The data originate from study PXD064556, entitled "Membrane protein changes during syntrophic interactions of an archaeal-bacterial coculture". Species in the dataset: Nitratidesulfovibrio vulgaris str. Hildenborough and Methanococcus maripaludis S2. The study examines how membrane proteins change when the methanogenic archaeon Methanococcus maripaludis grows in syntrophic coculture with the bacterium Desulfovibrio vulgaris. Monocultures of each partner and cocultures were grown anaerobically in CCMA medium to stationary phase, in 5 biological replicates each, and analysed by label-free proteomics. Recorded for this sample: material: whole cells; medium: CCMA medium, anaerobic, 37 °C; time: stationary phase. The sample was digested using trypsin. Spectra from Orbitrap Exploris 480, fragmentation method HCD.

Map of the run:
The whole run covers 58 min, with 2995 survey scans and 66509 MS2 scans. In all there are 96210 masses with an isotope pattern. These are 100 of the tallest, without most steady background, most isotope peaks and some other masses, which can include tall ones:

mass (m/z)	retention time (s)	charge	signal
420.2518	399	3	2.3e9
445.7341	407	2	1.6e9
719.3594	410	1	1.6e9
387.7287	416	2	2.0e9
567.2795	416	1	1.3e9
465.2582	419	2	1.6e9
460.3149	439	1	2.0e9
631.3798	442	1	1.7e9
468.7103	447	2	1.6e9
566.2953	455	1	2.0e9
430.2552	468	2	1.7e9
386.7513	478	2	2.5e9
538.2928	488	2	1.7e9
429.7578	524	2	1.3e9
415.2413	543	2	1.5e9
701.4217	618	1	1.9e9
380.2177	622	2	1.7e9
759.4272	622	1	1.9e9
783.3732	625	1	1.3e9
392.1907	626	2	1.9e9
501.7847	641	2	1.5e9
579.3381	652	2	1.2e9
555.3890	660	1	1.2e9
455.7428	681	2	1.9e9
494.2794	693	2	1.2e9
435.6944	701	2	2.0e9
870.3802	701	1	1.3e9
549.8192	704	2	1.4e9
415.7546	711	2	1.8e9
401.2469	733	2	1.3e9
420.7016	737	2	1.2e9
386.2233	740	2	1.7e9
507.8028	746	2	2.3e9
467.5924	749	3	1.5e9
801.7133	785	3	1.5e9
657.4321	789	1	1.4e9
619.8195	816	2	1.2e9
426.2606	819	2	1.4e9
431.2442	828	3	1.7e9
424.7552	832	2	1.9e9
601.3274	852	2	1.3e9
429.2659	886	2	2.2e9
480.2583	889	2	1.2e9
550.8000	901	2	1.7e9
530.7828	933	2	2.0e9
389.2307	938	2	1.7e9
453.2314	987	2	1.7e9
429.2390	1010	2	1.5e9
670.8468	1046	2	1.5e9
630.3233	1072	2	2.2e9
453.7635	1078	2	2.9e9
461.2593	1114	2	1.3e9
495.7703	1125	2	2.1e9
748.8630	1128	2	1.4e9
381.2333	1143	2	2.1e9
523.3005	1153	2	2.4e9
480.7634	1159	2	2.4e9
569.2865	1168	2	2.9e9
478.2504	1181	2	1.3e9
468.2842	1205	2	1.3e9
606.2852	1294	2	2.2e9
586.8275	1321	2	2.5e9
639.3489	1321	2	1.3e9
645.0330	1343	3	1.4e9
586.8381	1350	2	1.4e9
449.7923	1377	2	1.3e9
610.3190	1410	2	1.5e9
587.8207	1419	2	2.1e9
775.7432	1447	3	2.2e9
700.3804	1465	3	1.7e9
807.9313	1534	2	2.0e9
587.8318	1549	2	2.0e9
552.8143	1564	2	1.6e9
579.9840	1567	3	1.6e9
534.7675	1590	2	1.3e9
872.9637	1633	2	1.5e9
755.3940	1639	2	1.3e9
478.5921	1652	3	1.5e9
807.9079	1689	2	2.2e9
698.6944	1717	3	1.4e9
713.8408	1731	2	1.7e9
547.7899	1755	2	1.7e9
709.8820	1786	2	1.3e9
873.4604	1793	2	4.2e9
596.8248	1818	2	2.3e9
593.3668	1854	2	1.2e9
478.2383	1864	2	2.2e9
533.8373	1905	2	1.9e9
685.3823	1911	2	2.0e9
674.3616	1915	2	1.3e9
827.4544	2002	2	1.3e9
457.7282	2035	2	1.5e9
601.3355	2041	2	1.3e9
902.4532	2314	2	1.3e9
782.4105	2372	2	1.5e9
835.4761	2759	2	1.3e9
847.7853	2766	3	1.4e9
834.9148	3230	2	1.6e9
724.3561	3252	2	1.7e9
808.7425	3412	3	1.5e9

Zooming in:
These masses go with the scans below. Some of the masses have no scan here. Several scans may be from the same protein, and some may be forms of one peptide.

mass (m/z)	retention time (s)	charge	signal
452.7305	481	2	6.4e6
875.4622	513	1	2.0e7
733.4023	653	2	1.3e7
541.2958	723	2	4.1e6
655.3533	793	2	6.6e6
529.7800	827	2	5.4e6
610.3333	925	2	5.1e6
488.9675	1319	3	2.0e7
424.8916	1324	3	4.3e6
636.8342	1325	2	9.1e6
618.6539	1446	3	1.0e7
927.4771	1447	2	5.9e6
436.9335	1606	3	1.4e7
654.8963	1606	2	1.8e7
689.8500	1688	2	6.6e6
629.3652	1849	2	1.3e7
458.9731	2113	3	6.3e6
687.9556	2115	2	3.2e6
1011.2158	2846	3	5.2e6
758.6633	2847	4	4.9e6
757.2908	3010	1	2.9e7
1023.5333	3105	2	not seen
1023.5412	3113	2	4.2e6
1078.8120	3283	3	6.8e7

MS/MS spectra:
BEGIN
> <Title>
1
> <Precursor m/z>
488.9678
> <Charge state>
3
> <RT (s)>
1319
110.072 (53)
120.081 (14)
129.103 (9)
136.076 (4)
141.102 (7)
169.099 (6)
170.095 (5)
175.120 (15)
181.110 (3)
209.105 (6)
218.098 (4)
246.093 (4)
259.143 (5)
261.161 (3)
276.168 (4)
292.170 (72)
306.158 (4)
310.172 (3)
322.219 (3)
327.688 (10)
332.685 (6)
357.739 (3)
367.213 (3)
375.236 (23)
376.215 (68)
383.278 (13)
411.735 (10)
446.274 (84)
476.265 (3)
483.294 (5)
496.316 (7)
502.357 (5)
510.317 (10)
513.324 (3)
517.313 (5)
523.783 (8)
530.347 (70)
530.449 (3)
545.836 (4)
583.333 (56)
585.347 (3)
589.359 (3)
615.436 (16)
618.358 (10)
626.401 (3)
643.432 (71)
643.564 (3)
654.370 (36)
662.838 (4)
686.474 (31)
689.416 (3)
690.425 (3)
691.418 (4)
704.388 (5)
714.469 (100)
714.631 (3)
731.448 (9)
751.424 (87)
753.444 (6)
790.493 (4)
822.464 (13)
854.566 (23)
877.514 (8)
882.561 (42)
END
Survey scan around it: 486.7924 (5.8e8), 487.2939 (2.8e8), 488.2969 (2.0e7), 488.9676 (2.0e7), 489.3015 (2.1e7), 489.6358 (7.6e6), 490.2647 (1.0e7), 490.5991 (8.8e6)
Peak assignments: 714.469: b6, 751.424: y7, 446.274: y4, 292.170: y5++, 643.432: b5, 530.347: b4, 376.215: y7++, 583.333: y5, 110.072: immonium H, 882.561: b8, 654.370: y6, 686.474: a6, 854.566: a8, 375.236: y3, 615.436: a5, 175.120: y1, 120.081: immonium F, 383.278: b3, 822.464: y8, 411.735: y8++, 327.688: y6++, 510.317: b9++, 141.102: internal AP-CO, 209.105: internal AH, 169.099: internal AP, 483.294: precursor-NH3+++, 259.143: y2-NH3, 306.158: internal PAH, 545.836: b10++, 276.168: y2, 626.401: b5-NH3, 181.110: internal AH-CO, 357.739: b6++, 322.219: b5++, 367.213: y7-H2O++, 513.324: b4-NH3, 261.161: internal LF, 476.265: internal PAHAV
Leading candidate: RILFLAPAHAVTR (0.99)
Source protein: Transcriptional regulatory protein (DVU_1063, Q72D66, Nitratidesulfovibrio vulgaris)

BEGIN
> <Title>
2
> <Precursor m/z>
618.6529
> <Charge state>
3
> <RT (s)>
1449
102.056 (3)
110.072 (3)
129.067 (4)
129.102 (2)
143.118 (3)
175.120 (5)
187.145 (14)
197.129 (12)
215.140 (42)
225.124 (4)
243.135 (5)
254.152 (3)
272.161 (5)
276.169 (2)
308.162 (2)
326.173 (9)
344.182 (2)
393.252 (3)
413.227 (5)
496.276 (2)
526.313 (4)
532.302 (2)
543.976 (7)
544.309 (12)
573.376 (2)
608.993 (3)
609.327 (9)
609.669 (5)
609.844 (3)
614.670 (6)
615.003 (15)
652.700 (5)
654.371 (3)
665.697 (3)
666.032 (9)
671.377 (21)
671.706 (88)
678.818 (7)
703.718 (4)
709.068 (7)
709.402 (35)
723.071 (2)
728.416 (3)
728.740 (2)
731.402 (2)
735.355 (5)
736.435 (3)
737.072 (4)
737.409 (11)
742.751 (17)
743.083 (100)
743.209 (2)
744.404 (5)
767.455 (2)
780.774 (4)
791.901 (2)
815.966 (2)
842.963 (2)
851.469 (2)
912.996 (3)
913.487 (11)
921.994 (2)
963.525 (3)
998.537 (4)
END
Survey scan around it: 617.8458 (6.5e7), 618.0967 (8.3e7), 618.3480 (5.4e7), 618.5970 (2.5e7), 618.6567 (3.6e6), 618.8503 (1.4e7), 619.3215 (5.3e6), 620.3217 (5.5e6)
Peak assignments: 678.818: y13++, 175.120: y1, 272.161: b3, 735.355: y14++, 102.056: immonium E, 254.152: b3-H2O, 791.901: y15++
Leading candidate: ATVLISGESGTGKEMFAR (0.60)
Source protein: Transcriptional regulatory protein (DVU_1063, Q72D66, Nitratidesulfovibrio vulgaris), if the peptide is right
Looks chimeric with: EITIGIPDRHGRNEILQIHTR, charge 4, m/z 617.85; its peaks: 243.135: b2, 276.169: y2, 344.182: b3, 413.227: y3, 526.313: y4, 654.371: y5, 767.455: y6

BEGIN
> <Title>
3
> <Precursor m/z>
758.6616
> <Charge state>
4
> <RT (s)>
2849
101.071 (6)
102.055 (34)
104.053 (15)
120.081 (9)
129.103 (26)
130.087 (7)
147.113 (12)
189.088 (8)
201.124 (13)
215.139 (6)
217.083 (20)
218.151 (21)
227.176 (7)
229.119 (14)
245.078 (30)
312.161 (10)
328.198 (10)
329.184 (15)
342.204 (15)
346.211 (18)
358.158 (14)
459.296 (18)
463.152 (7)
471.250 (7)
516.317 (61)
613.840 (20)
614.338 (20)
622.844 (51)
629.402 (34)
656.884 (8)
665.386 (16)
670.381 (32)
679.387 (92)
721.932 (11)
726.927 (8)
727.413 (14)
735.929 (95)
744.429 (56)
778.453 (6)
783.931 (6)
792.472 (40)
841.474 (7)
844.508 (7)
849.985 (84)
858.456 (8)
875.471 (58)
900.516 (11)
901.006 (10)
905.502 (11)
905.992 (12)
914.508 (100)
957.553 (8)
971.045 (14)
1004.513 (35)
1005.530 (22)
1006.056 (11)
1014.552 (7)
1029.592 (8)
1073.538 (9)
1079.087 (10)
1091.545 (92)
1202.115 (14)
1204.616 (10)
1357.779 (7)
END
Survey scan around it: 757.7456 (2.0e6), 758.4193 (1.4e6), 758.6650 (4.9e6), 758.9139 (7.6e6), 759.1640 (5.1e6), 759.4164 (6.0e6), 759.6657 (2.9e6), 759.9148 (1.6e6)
Peak assignments: 914.508: b17++, 735.929: b14++, 679.387: b13++, 1091.545: y10, 849.985: b16++, 516.317: y5, 875.471: y8, 744.429: y7, 622.844: b12++, 792.472: b15++, 1004.513: y9, 102.055: immonium E, 629.402: y6, 670.381: b13-H2O++, 245.078: internal DE, 129.103: y1-H2O, 218.151: y2, 217.083: internal SE, 614.338: b12-H2O++ isotope, 613.840: b12-H2O++, 459.296: y4, 346.211: y3, 342.204: internal LLD, 104.053: immonium M, 329.184: y3-NH3, 727.413: b14-NH3++, 229.119: internal LD, 1202.115: b22++, 971.045: b18++, 201.124: y2-NH3, 905.992: b17-NH3++, 147.113: y1, 905.502: b17-H2O++, 1006.056: b19-NH3++, 1079.087: b20++, 328.198: y3-H2O, 120.081: immonium F, 1073.538: y10-H2O, 189.088: internal SE-CO, 726.927: b14-H2O++, 858.456: b24+++, 1029.592: b9, 463.152: internal SEMD, 844.508: b7, 471.250: internal LLDE, 841.474: b16-NH3++, 227.176: internal IL, 130.087: y1-NH3, 101.071: immonium Q, 215.139: internal TI
Leading candidate: KLGRFELANGGTILLDEISEMDLGLQAK (0.99)
Source protein: Transcriptional regulatory protein (DVU_1063, Q72D66, Nitratidesulfovibrio vulgaris)

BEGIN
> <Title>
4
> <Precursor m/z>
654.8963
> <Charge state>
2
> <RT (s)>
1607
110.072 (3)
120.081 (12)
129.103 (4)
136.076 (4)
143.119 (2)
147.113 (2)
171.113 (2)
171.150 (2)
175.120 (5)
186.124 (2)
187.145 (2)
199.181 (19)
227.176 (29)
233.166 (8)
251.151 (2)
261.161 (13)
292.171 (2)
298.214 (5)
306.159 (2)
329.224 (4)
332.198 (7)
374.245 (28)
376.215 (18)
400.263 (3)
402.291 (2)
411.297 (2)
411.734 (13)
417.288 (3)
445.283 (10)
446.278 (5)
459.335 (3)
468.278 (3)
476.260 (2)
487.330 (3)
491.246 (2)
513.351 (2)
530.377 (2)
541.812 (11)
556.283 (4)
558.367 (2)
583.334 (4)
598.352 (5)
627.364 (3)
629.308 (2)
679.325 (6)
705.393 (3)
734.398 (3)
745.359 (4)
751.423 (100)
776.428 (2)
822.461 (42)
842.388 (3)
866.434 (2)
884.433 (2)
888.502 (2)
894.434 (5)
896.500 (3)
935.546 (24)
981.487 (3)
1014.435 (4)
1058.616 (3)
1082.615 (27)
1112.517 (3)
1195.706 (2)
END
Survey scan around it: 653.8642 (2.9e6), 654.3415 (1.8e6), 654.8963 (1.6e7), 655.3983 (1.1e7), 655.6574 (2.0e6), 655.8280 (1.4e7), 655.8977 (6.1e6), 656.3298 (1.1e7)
Compared with scan 1, this peptide measures about 156.10 Da lighter. The peaks in common include scan 1's y1, y4, y5, y7, y7++, y8 and y8++. Shifted by that mass: that scan's b3 to 227.176 (b2 here), b4 to 374.245 (b3 here), b5 to 487.330 (b4 here), b6 to 558.367 (b5 here).
Peak assignments: 751.423: y7, 822.461: y8, 227.176: b2, 374.245: b3, 1082.615: y10, 935.546: y9, 199.181: a2, 376.215: y7++, 261.161: internal LF, 411.734: y8++, 120.081: immonium F, 541.812: y10++, 445.283: internal LFLA, 233.166: internal LF-CO, 332.198: internal FLA, 598.352: y11++, 175.120: y1, 446.278: y4, 583.334: y5, 487.330: b4, 110.072: immonium H, 468.278: y9++, 734.398: y7-NH3, 459.335: a4, 143.119: internal AV-CO, 1195.706: y11, 558.367: b5, 306.159: internal PAH, 476.260: internal PAHAV, 171.113: internal AV
Leading candidate: ILFLAPAHAVTR (0.99)
Source protein: Transcriptional regulatory protein (DVU_1063, Q72D66, Nitratidesulfovibrio vulgaris)

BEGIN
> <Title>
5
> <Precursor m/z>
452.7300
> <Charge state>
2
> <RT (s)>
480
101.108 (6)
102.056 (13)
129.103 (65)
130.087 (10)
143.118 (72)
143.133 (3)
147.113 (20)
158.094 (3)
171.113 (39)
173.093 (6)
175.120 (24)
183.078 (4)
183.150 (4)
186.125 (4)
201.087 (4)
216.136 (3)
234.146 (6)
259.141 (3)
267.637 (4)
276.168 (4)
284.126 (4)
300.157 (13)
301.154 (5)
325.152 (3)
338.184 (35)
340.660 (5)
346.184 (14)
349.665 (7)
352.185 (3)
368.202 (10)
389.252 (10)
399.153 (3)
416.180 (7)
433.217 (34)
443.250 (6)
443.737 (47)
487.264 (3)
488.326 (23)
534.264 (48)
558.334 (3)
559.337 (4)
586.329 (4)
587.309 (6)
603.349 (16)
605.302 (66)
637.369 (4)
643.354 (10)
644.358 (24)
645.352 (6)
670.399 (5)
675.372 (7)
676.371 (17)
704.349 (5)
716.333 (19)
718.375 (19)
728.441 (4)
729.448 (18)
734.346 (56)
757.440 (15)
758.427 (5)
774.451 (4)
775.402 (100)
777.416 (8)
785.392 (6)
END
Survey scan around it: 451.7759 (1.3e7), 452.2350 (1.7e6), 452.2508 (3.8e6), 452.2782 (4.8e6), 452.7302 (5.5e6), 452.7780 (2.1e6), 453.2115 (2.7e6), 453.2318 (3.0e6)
Peak assignments: 143.118: a2, 605.302: y6, 734.346: y7, 534.264: y5, 171.113: b2, 433.217: y4, 175.120: y1, 716.333: y7-H2O, 346.184: y3, 102.056: immonium E, 300.157: b3, 267.637: y5++, 158.094: y1-NH3
Leading candidate: GLEATSGNR (0.99)
Source protein: Transcriptional regulatory protein (DVU_1063, Q72D66, Nitratidesulfovibrio vulgaris)
Looks chimeric with: KGDDVITR, charge 2, m/z 452.25; its peaks: 186.125: b2, 276.168: y2, 301.154: b3, 389.252: y3, 416.180: b4, 603.349: y5, 718.375: y6, 775.402: y7

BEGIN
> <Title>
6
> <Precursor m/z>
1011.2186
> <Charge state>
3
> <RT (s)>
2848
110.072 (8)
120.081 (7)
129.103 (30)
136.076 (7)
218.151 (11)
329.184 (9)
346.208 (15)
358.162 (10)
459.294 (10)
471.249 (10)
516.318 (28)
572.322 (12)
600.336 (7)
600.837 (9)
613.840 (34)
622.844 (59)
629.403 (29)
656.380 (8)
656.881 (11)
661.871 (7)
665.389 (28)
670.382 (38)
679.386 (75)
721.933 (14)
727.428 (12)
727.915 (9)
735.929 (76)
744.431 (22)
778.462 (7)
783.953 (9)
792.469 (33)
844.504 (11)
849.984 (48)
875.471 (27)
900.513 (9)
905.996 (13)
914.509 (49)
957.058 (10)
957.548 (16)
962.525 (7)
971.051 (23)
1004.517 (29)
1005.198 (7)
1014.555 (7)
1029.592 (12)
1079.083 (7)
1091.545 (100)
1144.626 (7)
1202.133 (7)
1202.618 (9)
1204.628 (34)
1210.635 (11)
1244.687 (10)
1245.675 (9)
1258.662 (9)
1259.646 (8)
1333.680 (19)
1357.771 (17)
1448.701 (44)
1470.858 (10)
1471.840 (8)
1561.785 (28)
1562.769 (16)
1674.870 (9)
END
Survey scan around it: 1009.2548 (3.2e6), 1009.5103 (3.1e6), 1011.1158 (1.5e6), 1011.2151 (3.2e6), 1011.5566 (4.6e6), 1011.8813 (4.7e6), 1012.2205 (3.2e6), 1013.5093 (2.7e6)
Same neutral mass as scan 3, at another charge and at about the same time. The peaks in common include that scan's y3, y4, y5, y6, y7, y8, y9 and y10.
Peak assignments: 1091.545: y10, 735.929: b14++, 679.386: b13++, 622.844: b12++, 914.509: b17++, 849.984: b16++, 1448.701: y13, 670.382: b13-H2O++, 1204.628: y11, 613.840: b12-H2O++, 792.469: b15++, 129.103: y1-H2O, 629.403: y6, 1004.517: y9, 516.318: y5, 1561.785: y14, 875.471: y8, 971.051: b18++, 744.431: y7, 1333.680: y12, 1357.771: b13, 346.208: y3, 905.996: b17-NH3++, 1029.592: b9, 572.322: b11++, 218.151: y2, 844.504: b7, 459.294: y4, 1244.687: b12, 1470.858: b14, 358.162: internal LDE, 471.249: internal LLDE, 1258.662: b23++, 1674.870: y15, 783.953: b15-NH3++, 329.184: y3-NH3, 1014.555: b19++, 1079.083: b20++, 1202.133: b22++, 1005.198: precursor-H2O+++, 120.081: immonium F, 962.525: b18-NH3++
Leading candidate: KLGRFELANGGTILLDEISEMDLGLQAK (0.99)
Source protein: Transcriptional regulatory protein (DVU_1063, Q72D66, Nitratidesulfovibrio vulgaris)

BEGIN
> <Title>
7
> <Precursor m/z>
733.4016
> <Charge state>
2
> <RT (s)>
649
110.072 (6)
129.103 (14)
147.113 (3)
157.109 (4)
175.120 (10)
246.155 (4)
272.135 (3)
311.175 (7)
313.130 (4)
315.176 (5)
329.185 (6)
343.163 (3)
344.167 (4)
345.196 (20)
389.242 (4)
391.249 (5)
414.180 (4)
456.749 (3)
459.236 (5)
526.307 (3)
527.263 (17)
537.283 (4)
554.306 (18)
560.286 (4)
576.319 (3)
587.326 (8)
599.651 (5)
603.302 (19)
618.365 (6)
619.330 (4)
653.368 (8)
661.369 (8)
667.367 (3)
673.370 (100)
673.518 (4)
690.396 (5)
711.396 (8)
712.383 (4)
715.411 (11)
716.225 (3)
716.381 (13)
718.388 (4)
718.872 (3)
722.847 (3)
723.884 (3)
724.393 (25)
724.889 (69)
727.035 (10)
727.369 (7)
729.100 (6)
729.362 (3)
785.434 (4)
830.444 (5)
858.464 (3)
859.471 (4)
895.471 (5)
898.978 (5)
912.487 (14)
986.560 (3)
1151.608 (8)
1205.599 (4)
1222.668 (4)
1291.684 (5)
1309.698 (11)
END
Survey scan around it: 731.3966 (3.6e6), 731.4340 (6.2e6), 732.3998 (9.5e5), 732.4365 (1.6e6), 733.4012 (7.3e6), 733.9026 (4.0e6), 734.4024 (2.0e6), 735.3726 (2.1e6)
Peak assignments: 724.889: precursor-NH3++, 724.393: precursor-H2O++, 554.306: b6, 912.487: y9, 1309.698: y14, 175.120: y1, 1151.608: y12, 311.175: internal APAA, 329.185: internal TLGG, 895.471: y9-NH3, 315.176: b3, 1291.684: b14, 157.109: y1-H2O, 1222.668: y13, 718.388: y7, 537.283: b6-NH3, 858.464: b9-H2O, 456.749: y9++, 272.135: y3-NH3, 576.319: y12++
Leading candidate: RSAPAAPPQSTLGGR (0.90)
Source protein: Transcriptional regulatory protein (DVU_1063, Q72D66, Nitratidesulfovibrio vulgaris)

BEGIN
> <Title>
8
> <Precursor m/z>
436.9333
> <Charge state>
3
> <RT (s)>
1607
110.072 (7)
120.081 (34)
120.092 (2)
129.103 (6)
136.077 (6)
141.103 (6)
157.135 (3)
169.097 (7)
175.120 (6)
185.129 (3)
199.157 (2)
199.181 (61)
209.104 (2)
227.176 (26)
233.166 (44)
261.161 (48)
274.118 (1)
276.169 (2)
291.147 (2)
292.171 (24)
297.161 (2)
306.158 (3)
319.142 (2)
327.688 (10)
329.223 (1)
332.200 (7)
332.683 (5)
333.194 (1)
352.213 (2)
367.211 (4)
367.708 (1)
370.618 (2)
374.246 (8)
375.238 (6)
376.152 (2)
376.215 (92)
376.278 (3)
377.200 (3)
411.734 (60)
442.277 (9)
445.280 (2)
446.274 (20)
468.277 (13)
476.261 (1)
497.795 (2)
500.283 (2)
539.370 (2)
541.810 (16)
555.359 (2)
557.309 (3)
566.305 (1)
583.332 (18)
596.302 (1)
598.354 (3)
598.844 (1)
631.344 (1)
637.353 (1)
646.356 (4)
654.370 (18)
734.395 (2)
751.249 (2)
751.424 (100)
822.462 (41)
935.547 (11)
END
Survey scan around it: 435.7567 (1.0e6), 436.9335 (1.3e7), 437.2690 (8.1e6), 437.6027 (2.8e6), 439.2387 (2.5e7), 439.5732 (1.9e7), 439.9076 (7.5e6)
The same neutral mass as scan 4, in a different charge state and at about the same time. Recurring here: scan 4's y7, y7++, y8, y8++, y9, y9++, y10++ and y11++.
Peak assignments: 751.424: y7, 376.215: y7++, 199.181: a2, 411.734: y8++, 261.161: internal LF, 233.166: internal LF-CO, 822.462: y8, 120.081: immonium F, 227.176: b2, 292.171: y5++, 446.274: y4, 654.370: y6, 583.332: y5, 541.810: y10++, 468.277: y9++, 935.547: y9, 327.688: y6++, 374.246: b3, 332.200: internal FLA, 110.072: immonium H, 169.097: internal AP, 175.120: y1, 375.238: y3, 141.103: internal AP-CO, 367.211: y7-H2O++, 157.135: internal LA-CO, 306.158: internal PAH, 598.354: y11++, 185.129: internal LA, 276.169: y2, 734.395: y7-NH3, 209.104: internal AH, 445.280: internal LFLA, 566.305: y5-NH3, 476.261: internal PAHAV
Leading candidate: ILFLAPAHAVTR (0.99)
Source protein: Transcriptional regulatory protein (DVU_1063, Q72D66, Nitratidesulfovibrio vulgaris)

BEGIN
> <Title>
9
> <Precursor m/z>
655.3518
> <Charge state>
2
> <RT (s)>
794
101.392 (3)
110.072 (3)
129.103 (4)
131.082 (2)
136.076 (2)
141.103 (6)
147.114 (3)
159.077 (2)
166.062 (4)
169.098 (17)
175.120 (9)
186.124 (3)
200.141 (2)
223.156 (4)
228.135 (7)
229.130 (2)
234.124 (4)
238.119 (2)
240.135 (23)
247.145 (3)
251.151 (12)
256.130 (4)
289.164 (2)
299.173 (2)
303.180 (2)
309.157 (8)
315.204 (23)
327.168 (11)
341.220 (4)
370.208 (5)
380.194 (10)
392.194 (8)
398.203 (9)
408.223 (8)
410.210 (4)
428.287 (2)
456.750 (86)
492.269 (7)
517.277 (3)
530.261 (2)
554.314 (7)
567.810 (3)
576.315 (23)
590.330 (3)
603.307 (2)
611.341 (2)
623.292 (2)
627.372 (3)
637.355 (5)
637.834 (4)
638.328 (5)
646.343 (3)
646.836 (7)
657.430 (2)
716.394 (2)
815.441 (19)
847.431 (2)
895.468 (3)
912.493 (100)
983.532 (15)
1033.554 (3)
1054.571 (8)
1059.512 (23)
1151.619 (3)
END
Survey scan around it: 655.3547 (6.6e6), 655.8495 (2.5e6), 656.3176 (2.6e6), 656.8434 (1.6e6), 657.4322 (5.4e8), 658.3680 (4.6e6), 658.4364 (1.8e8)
Against scan 7, this peptide measures about 156.10 Da lighter. Recurring here: that scan's y1, y9, y9++, y12 and y12++. Shifted by that mass: scan 7's b3 to 159.077 (b2 here), b6 to 398.203 (b5 here).
Peak assignments: 912.493: y9, 456.750: y9++, 240.135: internal APA, 576.315: y12++, 815.441: y8, 169.098: internal AP, 983.532: y10, 327.168: b4, 380.194: b5-H2O, 175.120: y1, 398.203: b5, 309.157: b4-H2O, 1054.571: y11, 408.223: y8++, 646.836: precursor-NH3++, 228.135: a3, 492.269: y10++, 141.103: internal AP-CO, 370.208: a5, 256.130: b3, 895.468: y9-NH3, 1151.619: y12, 590.330: y6, 646.343: precursor-H2O++, 299.173: a4, 159.077: b2, 131.082: a2, 238.119: b3-H2O, 289.164: y3
Leading candidate: SAPAAPPQSTLGGR (0.99)
Source protein: Transcriptional regulatory protein (DVU_1063, Q72D66, Nitratidesulfovibrio vulgaris)

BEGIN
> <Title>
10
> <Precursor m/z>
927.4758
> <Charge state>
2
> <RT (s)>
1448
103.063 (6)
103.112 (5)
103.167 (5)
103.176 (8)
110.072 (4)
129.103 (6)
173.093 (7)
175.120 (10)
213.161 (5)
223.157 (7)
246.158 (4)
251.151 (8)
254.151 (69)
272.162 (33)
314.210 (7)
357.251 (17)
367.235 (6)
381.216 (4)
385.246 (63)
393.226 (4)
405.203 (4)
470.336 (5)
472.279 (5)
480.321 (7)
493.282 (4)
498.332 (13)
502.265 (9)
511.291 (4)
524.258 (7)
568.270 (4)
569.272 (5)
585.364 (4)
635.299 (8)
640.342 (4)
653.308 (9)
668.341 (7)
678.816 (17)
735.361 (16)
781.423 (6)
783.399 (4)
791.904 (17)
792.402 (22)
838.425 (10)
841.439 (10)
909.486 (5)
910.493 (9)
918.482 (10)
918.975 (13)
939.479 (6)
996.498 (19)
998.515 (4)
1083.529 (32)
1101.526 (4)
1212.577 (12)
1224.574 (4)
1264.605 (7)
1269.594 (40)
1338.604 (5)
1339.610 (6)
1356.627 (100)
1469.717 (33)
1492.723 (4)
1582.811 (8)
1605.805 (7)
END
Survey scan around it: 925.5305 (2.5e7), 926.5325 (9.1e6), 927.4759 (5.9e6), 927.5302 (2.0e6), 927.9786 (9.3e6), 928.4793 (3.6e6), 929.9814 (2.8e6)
Peak assignments: 1356.627: y13, 254.151: b3-H2O, 385.246: b4, 1269.594: y12, 272.162: b3, 1469.717: y14, 1083.529: y10, 792.402: y15++ isotope, 996.498: y9, 791.904: y15++, 678.816: y13++, 357.251: a4, 735.361: y14++, 918.975: precursor-NH3++, 498.332: b5, 1212.577: y11, 175.120: y1, 838.425: y7, 841.439: y16++, 918.482: precursor-H2O++, 653.308: y5, 635.299: y12++, 1582.811: y15, 314.210: internal TVL, 480.321: b5-H2O, 173.093: b2, 939.479: y8, 367.235: b4-H2O, 1339.610: y13-NH3, 1338.604: y13-H2O, 470.336: a5, 213.161: internal VL, 585.364: b6, 783.399: y15-NH3++, 246.158: y2, 998.515: b11-H2O, 393.226: y3
Leading candidate: ATVLISGESGTGKEMFAR (0.99)
Source protein: Transcriptional regulatory protein (DVU_1063, Q72D66, Nitratidesulfovibrio vulgaris)

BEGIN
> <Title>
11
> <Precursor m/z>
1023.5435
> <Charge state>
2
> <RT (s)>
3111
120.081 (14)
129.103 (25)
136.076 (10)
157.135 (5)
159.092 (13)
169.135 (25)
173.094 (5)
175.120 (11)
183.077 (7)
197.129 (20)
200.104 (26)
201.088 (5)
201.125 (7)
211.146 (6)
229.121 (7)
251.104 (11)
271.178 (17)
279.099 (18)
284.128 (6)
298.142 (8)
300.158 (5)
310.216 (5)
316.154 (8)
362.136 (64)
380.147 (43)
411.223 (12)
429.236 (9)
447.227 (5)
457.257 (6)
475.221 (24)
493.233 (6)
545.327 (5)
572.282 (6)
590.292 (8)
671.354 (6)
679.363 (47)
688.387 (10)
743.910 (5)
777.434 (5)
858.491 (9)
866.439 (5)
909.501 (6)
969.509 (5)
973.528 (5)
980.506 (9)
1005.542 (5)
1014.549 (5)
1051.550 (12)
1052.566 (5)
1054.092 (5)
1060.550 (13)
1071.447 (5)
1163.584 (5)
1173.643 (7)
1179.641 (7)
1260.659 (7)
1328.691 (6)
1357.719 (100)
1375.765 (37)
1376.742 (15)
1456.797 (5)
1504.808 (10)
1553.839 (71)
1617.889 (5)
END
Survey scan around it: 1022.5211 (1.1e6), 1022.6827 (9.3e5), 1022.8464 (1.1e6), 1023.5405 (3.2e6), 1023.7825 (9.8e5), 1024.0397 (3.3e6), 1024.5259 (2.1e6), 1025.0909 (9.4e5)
Peak assignments: 1357.719: y12, 1553.839: y14, 362.136: b3-H2O, 679.363: y12++, 380.147: b3, 169.135: internal PV-CO, 475.221: b4-H2O, 197.129: internal PV, 279.099: b2, 271.178: y2-NH3, 159.092: immonium W, 1060.550: y9, 251.104: a2, 175.120: y1, 136.076: immonium Y, 858.491: y7, 298.142: internal LSD-H2O, 590.292: b5, 316.154: internal LSD, 183.077: internal EA-H2O, 1173.643: y10, 1260.659: y11, 201.125: internal SL, 457.257: y3-NH3, 572.282: b5-H2O, 671.354: b6-H2O, 211.146: internal LP, 493.233: b4, 173.094: internal EA-CO, 545.327: y4, 777.434: y14++, 1456.797: y13, 1014.549: precursor-H2O++, 201.088: internal EA, 973.528: y8, 310.216: internal LPV
Leading candidate: DYTLPVPSLSDEAIAWLR (0.99)
Source protein: Transcriptional regulatory protein (DVU_1063, Q72D66, Nitratidesulfovibrio vulgaris)

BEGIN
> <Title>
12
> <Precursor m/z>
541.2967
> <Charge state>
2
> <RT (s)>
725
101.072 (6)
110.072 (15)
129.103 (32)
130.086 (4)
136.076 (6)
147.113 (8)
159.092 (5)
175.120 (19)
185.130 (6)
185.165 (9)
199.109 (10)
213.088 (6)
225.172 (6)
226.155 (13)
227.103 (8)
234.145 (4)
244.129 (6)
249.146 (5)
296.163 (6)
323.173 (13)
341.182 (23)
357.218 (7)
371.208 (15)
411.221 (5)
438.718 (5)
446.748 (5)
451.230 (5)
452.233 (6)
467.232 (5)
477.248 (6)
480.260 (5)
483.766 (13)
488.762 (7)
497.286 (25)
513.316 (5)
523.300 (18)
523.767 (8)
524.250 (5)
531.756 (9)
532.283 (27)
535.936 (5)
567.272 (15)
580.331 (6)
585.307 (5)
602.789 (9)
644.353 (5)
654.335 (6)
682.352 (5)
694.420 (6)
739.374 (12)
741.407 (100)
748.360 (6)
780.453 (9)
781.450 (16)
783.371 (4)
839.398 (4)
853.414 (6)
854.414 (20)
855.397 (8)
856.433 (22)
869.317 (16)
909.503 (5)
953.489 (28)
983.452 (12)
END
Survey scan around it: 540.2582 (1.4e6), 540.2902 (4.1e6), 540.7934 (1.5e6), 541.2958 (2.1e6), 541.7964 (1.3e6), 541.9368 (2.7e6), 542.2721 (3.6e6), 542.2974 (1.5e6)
Peak assignments: 741.407: y7, 953.489: y9, 497.286: y5, 341.182: b3, 856.433: y8, 175.120: y1, 371.208: y7++, 323.173: b3-H2O, 226.155: b2, 213.088: internal PD, 477.248: y9++, 644.353: y6, 480.260: y5-NH3, 585.307: b5, 249.146: y5++, 682.352: b6
Leading candidate: KPDPFPPGAR (0.99)
Source protein: Transcriptional regulatory protein (DVU_1063, Q72D66, Nitratidesulfovibrio vulgaris)

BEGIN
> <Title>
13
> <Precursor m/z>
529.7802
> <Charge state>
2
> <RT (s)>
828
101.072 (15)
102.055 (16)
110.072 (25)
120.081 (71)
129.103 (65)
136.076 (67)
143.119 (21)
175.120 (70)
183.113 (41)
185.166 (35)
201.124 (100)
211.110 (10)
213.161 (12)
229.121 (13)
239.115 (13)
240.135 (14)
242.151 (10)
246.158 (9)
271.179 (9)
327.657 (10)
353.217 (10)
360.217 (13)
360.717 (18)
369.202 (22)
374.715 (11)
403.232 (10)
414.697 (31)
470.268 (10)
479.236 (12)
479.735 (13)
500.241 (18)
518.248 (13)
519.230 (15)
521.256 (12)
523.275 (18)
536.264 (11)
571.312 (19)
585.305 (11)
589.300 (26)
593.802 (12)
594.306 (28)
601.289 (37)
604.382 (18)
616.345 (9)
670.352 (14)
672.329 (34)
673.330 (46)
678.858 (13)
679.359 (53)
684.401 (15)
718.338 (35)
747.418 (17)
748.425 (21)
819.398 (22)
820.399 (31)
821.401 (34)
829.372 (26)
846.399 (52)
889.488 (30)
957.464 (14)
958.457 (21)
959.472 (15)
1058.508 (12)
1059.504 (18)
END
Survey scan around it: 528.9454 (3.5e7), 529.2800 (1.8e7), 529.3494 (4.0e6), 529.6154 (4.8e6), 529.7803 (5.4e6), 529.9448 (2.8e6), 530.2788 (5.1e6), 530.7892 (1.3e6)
Peak assignments: 175.120: y1, 846.399: y7, 718.338: y6, 185.166: a2, 414.697: y7-H2O++, 589.300: y5, 829.372: y7-NH3, 102.055: immonium E, 101.072: immonium Q, 213.161: b2, 403.232: y3, 470.268: b4
Leading candidate: VLQEGEIDR (0.99)
Source protein: Transcriptional regulatory protein (DVU_1063, Q72D66, Nitratidesulfovibrio vulgaris)
Looks chimeric with: EVGIKTHFATMGHR, charge 3, m/z 528.61; its peaks: 229.121: b2, 369.202: y3, 500.241: y4, 601.289: y5, 672.329: y6, 819.398: y7

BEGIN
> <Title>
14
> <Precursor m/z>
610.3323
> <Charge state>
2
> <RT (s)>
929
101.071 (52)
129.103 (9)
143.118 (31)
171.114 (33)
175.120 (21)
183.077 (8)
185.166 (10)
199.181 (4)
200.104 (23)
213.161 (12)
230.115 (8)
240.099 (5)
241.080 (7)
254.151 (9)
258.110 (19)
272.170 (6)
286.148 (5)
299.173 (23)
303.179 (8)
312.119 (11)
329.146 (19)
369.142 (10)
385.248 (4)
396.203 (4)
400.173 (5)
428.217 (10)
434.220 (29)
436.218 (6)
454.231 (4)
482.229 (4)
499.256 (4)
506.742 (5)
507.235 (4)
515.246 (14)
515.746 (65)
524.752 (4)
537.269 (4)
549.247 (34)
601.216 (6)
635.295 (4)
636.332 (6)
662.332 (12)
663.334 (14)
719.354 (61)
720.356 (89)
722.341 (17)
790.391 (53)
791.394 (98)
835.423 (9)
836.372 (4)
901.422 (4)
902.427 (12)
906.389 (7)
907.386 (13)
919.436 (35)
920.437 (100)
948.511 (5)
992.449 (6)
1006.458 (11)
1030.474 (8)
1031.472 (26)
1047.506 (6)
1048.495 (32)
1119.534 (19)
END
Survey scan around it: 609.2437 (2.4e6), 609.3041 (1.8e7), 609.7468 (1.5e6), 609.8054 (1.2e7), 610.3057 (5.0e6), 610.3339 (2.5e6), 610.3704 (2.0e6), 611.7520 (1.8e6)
Relative to scan 10, the neutral mass is about 634.29 Da lighter. Shared peaks include that scan's b4. Moved by the same mass: that scan's y12 to 635.295 (y7 here), y13 to 722.341 (y8 here), y14 to 835.423 (y9 here), y15 to 948.511 (y10 here).
Peak assignments: 722.341: y8, 129.103: y1-H2O, 254.151: b3-H2O, 835.423: y9, 948.511: y10, 635.295: y7, 385.248: b4
Leading candidate: ATVLISGESGTGK (0.90)
Source protein: Transcriptional regulatory protein (DVU_1063, Q72D66, Nitratidesulfovibrio vulgaris)
Looks chimeric with: VAQEAGLDMQR, charge 2, m/z 609.30; its peaks: 171.114: b2, 175.120: y1, 299.173: b3, 303.179: y2, 428.217: b4, 434.220: y3, 499.256: b5, 549.247: y4, 662.332: y5, 719.354: y6, 790.391: y7, 919.436: y8

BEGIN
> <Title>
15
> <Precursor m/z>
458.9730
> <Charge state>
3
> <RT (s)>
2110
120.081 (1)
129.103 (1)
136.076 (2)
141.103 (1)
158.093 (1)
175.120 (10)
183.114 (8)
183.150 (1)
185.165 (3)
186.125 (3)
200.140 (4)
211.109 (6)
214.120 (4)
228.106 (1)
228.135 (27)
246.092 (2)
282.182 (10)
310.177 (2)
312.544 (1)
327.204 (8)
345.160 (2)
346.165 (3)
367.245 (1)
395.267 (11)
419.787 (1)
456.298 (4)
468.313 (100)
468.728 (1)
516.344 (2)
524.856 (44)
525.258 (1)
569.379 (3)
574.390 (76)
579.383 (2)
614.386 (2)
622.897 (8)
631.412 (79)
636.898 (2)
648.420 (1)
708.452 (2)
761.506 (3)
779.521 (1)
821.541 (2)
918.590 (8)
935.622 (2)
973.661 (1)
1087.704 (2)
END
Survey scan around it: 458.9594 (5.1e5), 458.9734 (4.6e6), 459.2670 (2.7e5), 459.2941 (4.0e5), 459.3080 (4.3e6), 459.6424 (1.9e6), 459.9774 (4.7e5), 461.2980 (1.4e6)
Peak assignments: 468.313: y8++, 631.412: y11++, 574.390: y10++, 524.856: y9++, 228.135: b2, 395.267: internal LPAL, 175.120: y1, 282.182: internal LPA, 622.897: y11-NH3++, 327.204: b3, 918.590: y8-NH3, 211.109: b2-NH3, 214.120: internal NV, 200.140: a2, 456.298: y4, 569.379: y5, 186.125: internal NV-CO, 516.344: y9-NH3++, 821.541: y7-NH3, 708.452: y6-NH3, 1087.704: b10, 310.177: b3-NH3, 935.622: y8, 648.420: internal PLRLPA, 419.787: y7++, 367.245: internal PLR, 158.093: y1-NH3
Leading candidate: LNVIPLRLPALR (0.99)
Source protein: Transcriptional regulatory protein (DVU_1063, Q72D66, Nitratidesulfovibrio vulgaris)

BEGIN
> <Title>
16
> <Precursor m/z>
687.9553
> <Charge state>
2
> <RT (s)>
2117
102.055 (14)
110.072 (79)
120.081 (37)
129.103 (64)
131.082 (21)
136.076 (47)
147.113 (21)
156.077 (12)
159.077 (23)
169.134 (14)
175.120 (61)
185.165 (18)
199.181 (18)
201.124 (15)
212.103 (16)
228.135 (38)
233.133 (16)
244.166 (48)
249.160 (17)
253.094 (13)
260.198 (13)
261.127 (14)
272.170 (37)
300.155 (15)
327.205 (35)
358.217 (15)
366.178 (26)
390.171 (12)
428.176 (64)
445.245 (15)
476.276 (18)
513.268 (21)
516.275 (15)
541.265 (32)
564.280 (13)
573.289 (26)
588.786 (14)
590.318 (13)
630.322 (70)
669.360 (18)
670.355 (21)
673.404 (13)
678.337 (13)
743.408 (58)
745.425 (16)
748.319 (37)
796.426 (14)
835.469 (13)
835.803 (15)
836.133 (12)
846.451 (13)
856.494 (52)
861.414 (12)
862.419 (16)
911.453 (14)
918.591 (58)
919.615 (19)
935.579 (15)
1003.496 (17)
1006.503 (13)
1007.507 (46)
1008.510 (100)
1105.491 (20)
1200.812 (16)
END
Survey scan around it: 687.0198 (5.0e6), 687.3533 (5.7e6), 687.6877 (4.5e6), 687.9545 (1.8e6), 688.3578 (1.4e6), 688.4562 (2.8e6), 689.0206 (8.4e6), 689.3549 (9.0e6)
The same neutral mass as scan 15, at another charge and at about the same time. The peaks in common include that scan's b2, b3 and y1.
Peak assignments: 175.120: y1, 918.591: y8-NH3, 228.135: b2, 327.205: b3, 919.615: b8
Leading candidate: LNVIPLRLPALR (0.90)
Source protein: Transcriptional regulatory protein (DVU_1063, Q72D66, Nitratidesulfovibrio vulgaris)
Looks chimeric with: M(ox)LETAGEIADGVLINASNPK, charge 3, m/z 687.02; its peaks: 147.113: y1, 244.166: y2, 261.127: b2, 390.171: b3, 516.275: y5, 630.322: y6, 743.408: y7, 748.319: b7, 856.494: y8

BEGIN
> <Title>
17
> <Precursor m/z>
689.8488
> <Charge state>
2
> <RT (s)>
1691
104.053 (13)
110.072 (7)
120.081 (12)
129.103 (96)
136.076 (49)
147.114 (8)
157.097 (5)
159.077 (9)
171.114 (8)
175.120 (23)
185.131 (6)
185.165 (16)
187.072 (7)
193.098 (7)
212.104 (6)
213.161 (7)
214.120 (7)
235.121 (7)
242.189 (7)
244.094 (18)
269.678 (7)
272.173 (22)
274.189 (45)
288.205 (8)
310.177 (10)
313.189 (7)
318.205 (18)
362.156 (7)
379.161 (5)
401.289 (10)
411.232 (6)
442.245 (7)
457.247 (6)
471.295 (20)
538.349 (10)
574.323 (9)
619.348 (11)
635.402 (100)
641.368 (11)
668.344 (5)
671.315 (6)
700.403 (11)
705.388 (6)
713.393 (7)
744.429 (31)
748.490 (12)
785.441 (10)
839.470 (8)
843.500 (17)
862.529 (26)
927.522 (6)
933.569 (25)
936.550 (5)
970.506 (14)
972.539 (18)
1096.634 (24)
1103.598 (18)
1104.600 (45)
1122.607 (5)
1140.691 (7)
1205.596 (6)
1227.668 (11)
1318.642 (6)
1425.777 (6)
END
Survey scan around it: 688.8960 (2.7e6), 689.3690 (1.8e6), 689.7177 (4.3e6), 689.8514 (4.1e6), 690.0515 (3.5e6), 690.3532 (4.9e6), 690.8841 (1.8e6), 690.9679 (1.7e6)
Peak assignments: 129.103: y1-H2O, 136.076: immonium Y, 744.429: y7, 972.539: y9, 244.094: b3, 843.500: y8, 574.323: y5, 159.077: a2, 147.114: y1, 187.072: b2
Leading candidate: DAGYEVGLAENLK (0.99)
Source protein: Transcriptional regulatory protein (DVU_1063, Q72D66, Nitratidesulfovibrio vulgaris)
Looks chimeric with: IKGVENPTMYANLPHIIR, charge 3, m/z 689.38; its peaks: 175.120: y1, 242.189: b2, 288.205: y2, 401.289: y3, 538.349: y4, 635.402: y5, 641.368: b6, 748.490: y6, 839.470: b8, 862.529: y7, 933.569: y8, 970.506: b9, 1096.634: y9, 1227.668: y10, 1425.777: y12

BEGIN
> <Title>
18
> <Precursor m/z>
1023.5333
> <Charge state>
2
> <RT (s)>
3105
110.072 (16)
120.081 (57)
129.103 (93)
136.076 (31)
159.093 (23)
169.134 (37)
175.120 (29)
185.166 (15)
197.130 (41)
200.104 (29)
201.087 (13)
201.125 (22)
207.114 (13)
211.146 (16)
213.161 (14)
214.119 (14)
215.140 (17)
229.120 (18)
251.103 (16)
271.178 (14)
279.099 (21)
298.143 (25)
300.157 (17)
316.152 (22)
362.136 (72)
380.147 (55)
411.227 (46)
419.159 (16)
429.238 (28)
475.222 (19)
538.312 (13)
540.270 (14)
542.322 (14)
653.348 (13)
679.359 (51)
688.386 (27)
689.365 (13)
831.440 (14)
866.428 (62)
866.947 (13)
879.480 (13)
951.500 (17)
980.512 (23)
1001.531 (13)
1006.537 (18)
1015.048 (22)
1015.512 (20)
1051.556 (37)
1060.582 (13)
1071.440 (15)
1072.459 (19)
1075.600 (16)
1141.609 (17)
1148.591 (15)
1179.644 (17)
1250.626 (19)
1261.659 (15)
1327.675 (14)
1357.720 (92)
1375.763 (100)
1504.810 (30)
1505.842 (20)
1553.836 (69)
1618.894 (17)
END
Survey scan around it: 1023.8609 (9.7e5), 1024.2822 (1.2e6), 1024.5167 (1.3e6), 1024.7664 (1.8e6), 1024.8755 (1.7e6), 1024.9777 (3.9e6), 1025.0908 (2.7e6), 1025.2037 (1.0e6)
The same precursor as scan 11 and at about the same time. The peaks in common include scan 11's b2, b3, y1, y12, y12++ and y14.
Peak assignments: 1357.720: y12, 362.136: b3-H2O, 1553.836: y14, 380.147: b3, 679.359: y12++, 136.076: immonium Y, 175.120: y1, 298.143: internal LSD-H2O, 159.093: immonium W, 316.152: internal LSD, 279.099: b2, 475.222: b4-H2O, 251.103: a2, 271.178: y2-NH3
Leading candidate: DYTLPVPSLSDEAIAWLR (0.90)
Source protein: Transcriptional regulatory protein (DVU_1063, Q72D66, Nitratidesulfovibrio vulgaris)

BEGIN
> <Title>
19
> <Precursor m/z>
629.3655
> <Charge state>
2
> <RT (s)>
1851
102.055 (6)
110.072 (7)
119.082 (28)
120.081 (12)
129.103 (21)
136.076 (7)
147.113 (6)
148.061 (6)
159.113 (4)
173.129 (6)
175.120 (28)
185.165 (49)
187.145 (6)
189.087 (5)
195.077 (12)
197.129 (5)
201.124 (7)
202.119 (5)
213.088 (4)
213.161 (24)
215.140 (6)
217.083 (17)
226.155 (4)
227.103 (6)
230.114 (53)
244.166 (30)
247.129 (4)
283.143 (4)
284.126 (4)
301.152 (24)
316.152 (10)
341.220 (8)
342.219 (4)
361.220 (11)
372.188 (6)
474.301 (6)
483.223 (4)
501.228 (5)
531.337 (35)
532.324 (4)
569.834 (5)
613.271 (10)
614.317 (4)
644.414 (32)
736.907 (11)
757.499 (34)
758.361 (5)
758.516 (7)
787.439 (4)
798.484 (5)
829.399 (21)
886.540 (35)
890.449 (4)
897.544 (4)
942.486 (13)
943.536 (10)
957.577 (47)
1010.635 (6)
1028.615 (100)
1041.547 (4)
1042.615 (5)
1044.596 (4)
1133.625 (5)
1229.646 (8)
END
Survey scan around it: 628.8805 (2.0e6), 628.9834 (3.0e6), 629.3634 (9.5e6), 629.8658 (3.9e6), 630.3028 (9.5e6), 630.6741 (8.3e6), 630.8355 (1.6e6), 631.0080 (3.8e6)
Peak assignments: 1028.615: y10, 230.114: b2, 957.577: y9, 886.540: y8, 757.499: y7, 644.414: y6, 175.120: y1, 301.152: b3, 361.220: y3, 201.124: internal IS, 474.301: y4, 372.188: b4, 173.129: internal IS-CO, 102.055: immonium E, 202.119: a2, 569.834: y11-H2O++, 501.228: b5, 284.126: b3-NH3, 614.317: b6, 213.088: b2-NH3, 283.143: b3-H2O, 483.223: b5-H2O
Leading candidate: TQAAELLGISVR (0.99)
Source protein: Transcriptional regulatory protein (DVU_1063, Q72D66, Nitratidesulfovibrio vulgaris)

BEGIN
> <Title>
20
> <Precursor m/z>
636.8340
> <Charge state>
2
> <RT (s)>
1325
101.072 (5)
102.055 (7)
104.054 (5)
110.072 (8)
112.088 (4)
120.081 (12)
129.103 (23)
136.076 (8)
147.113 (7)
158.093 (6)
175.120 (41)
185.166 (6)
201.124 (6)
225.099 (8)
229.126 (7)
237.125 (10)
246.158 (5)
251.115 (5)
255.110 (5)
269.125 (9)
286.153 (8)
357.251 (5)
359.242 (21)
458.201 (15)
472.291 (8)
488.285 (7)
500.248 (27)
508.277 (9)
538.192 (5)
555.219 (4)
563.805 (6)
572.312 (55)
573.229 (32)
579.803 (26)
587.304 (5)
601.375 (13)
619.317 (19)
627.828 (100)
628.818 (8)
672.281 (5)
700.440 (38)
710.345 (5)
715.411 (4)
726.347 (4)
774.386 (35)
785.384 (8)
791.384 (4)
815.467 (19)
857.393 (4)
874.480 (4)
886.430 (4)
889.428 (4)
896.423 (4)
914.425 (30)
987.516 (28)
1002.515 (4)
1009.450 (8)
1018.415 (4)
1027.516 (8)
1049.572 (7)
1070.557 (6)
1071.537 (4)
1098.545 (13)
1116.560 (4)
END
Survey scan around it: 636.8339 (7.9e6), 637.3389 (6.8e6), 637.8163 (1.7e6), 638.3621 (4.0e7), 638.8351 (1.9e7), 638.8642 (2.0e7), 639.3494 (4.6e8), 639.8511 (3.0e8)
Peak assignments: 627.828: precursor-H2O++, 572.312: y10++, 175.120: y1, 700.440: y6, 573.229: b5, 914.425: b8, 987.516: y9, 359.242: y3, 815.467: y7, 458.201: b4, 1098.545: b10, 601.375: y5, 269.125: b2-NH3, 1027.516: b9, 785.384: b7, 286.153: b2, 102.055: a1, 488.285: y4, 1070.557: a10, 563.805: y10-NH3++, 158.093: y1-NH3, 246.158: y2, 886.430: a8, 555.219: b5-H2O, 112.088: immonium R-NH3, 896.423: b8-H2O
Leading candidate: ERGDDVLELAR (0.99)
Source protein: Transcriptional regulatory protein (DVU_1063, Q72D66, Nitratidesulfovibrio vulgaris)

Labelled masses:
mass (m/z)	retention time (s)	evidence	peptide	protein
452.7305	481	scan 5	GLEATSGNR	Transcriptional regulatory protein (Q72D66)
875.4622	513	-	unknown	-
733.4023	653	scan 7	RSAPAAPPQSTLGGR	Transcriptional regulatory protein (Q72D66)
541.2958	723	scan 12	KPDPFPPGAR	Transcriptional regulatory protein (Q72D66)
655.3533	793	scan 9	SAPAAPPQSTLGGR	Transcriptional regulatory protein (Q72D66)
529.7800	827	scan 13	VLQEGEIDR	Transcriptional regulatory protein (Q72D66)
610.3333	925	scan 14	ATVLISGESGTGK	Transcriptional regulatory protein (Q72D66)
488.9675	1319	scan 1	RILFLAPAHAVTR	Transcriptional regulatory protein (Q72D66)
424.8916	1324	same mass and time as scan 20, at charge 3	ERGDDVLELAR	Transcriptional regulatory protein (Q72D66)
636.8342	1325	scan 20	ERGDDVLELAR	Transcriptional regulatory protein (Q72D66)
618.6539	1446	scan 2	ATVLISGESGTGKEMFAR (uncertain)	Transcriptional regulatory protein (Q72D66), if the peptide is right
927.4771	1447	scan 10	ATVLISGESGTGKEMFAR	Transcriptional regulatory protein (Q72D66)
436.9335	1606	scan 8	ILFLAPAHAVTR	Transcriptional regulatory protein (Q72D66)
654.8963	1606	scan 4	ILFLAPAHAVTR	Transcriptional regulatory protein (Q72D66)
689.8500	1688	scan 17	DAGYEVGLAENLK	Transcriptional regulatory protein (Q72D66)
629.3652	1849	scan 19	TQAAELLGISVR	Transcriptional regulatory protein (Q72D66)
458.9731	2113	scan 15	LNVIPLRLPALR	Transcriptional regulatory protein (Q72D66)
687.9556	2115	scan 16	LNVIPLRLPALR	Transcriptional regulatory protein (Q72D66)
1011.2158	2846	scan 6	KLGRFELANGGTILLDEISEMDLGLQAK	Transcriptional regulatory protein (Q72D66)
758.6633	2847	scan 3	KLGRFELANGGTILLDEISEMDLGLQAK	Transcriptional regulatory protein (Q72D66)
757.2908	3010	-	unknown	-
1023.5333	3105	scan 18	DYTLPVPSLSDEAIAWLR	Transcriptional regulatory protein (Q72D66)
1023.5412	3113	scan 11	DYTLPVPSLSDEAIAWLR	Transcriptional regulatory protein (Q72D66)
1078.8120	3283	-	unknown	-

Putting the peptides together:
- Scans 1, 3, 4, 5, 6, 7, 8, 9, 10, 11, 12, 13, 14, 15, 16, 17, 18, 19 and 20: 15 peptides of Transcriptional regulatory protein (DVU_1063, Q72D66, Nitratidesulfovibrio vulgaris). These scans cover residues 7-19, 26-38, 121-145, 168-185, 230-257, 261-269, 307-329, 338-355 and 442-462 of its 479 residues. Scan 2 may belong here too.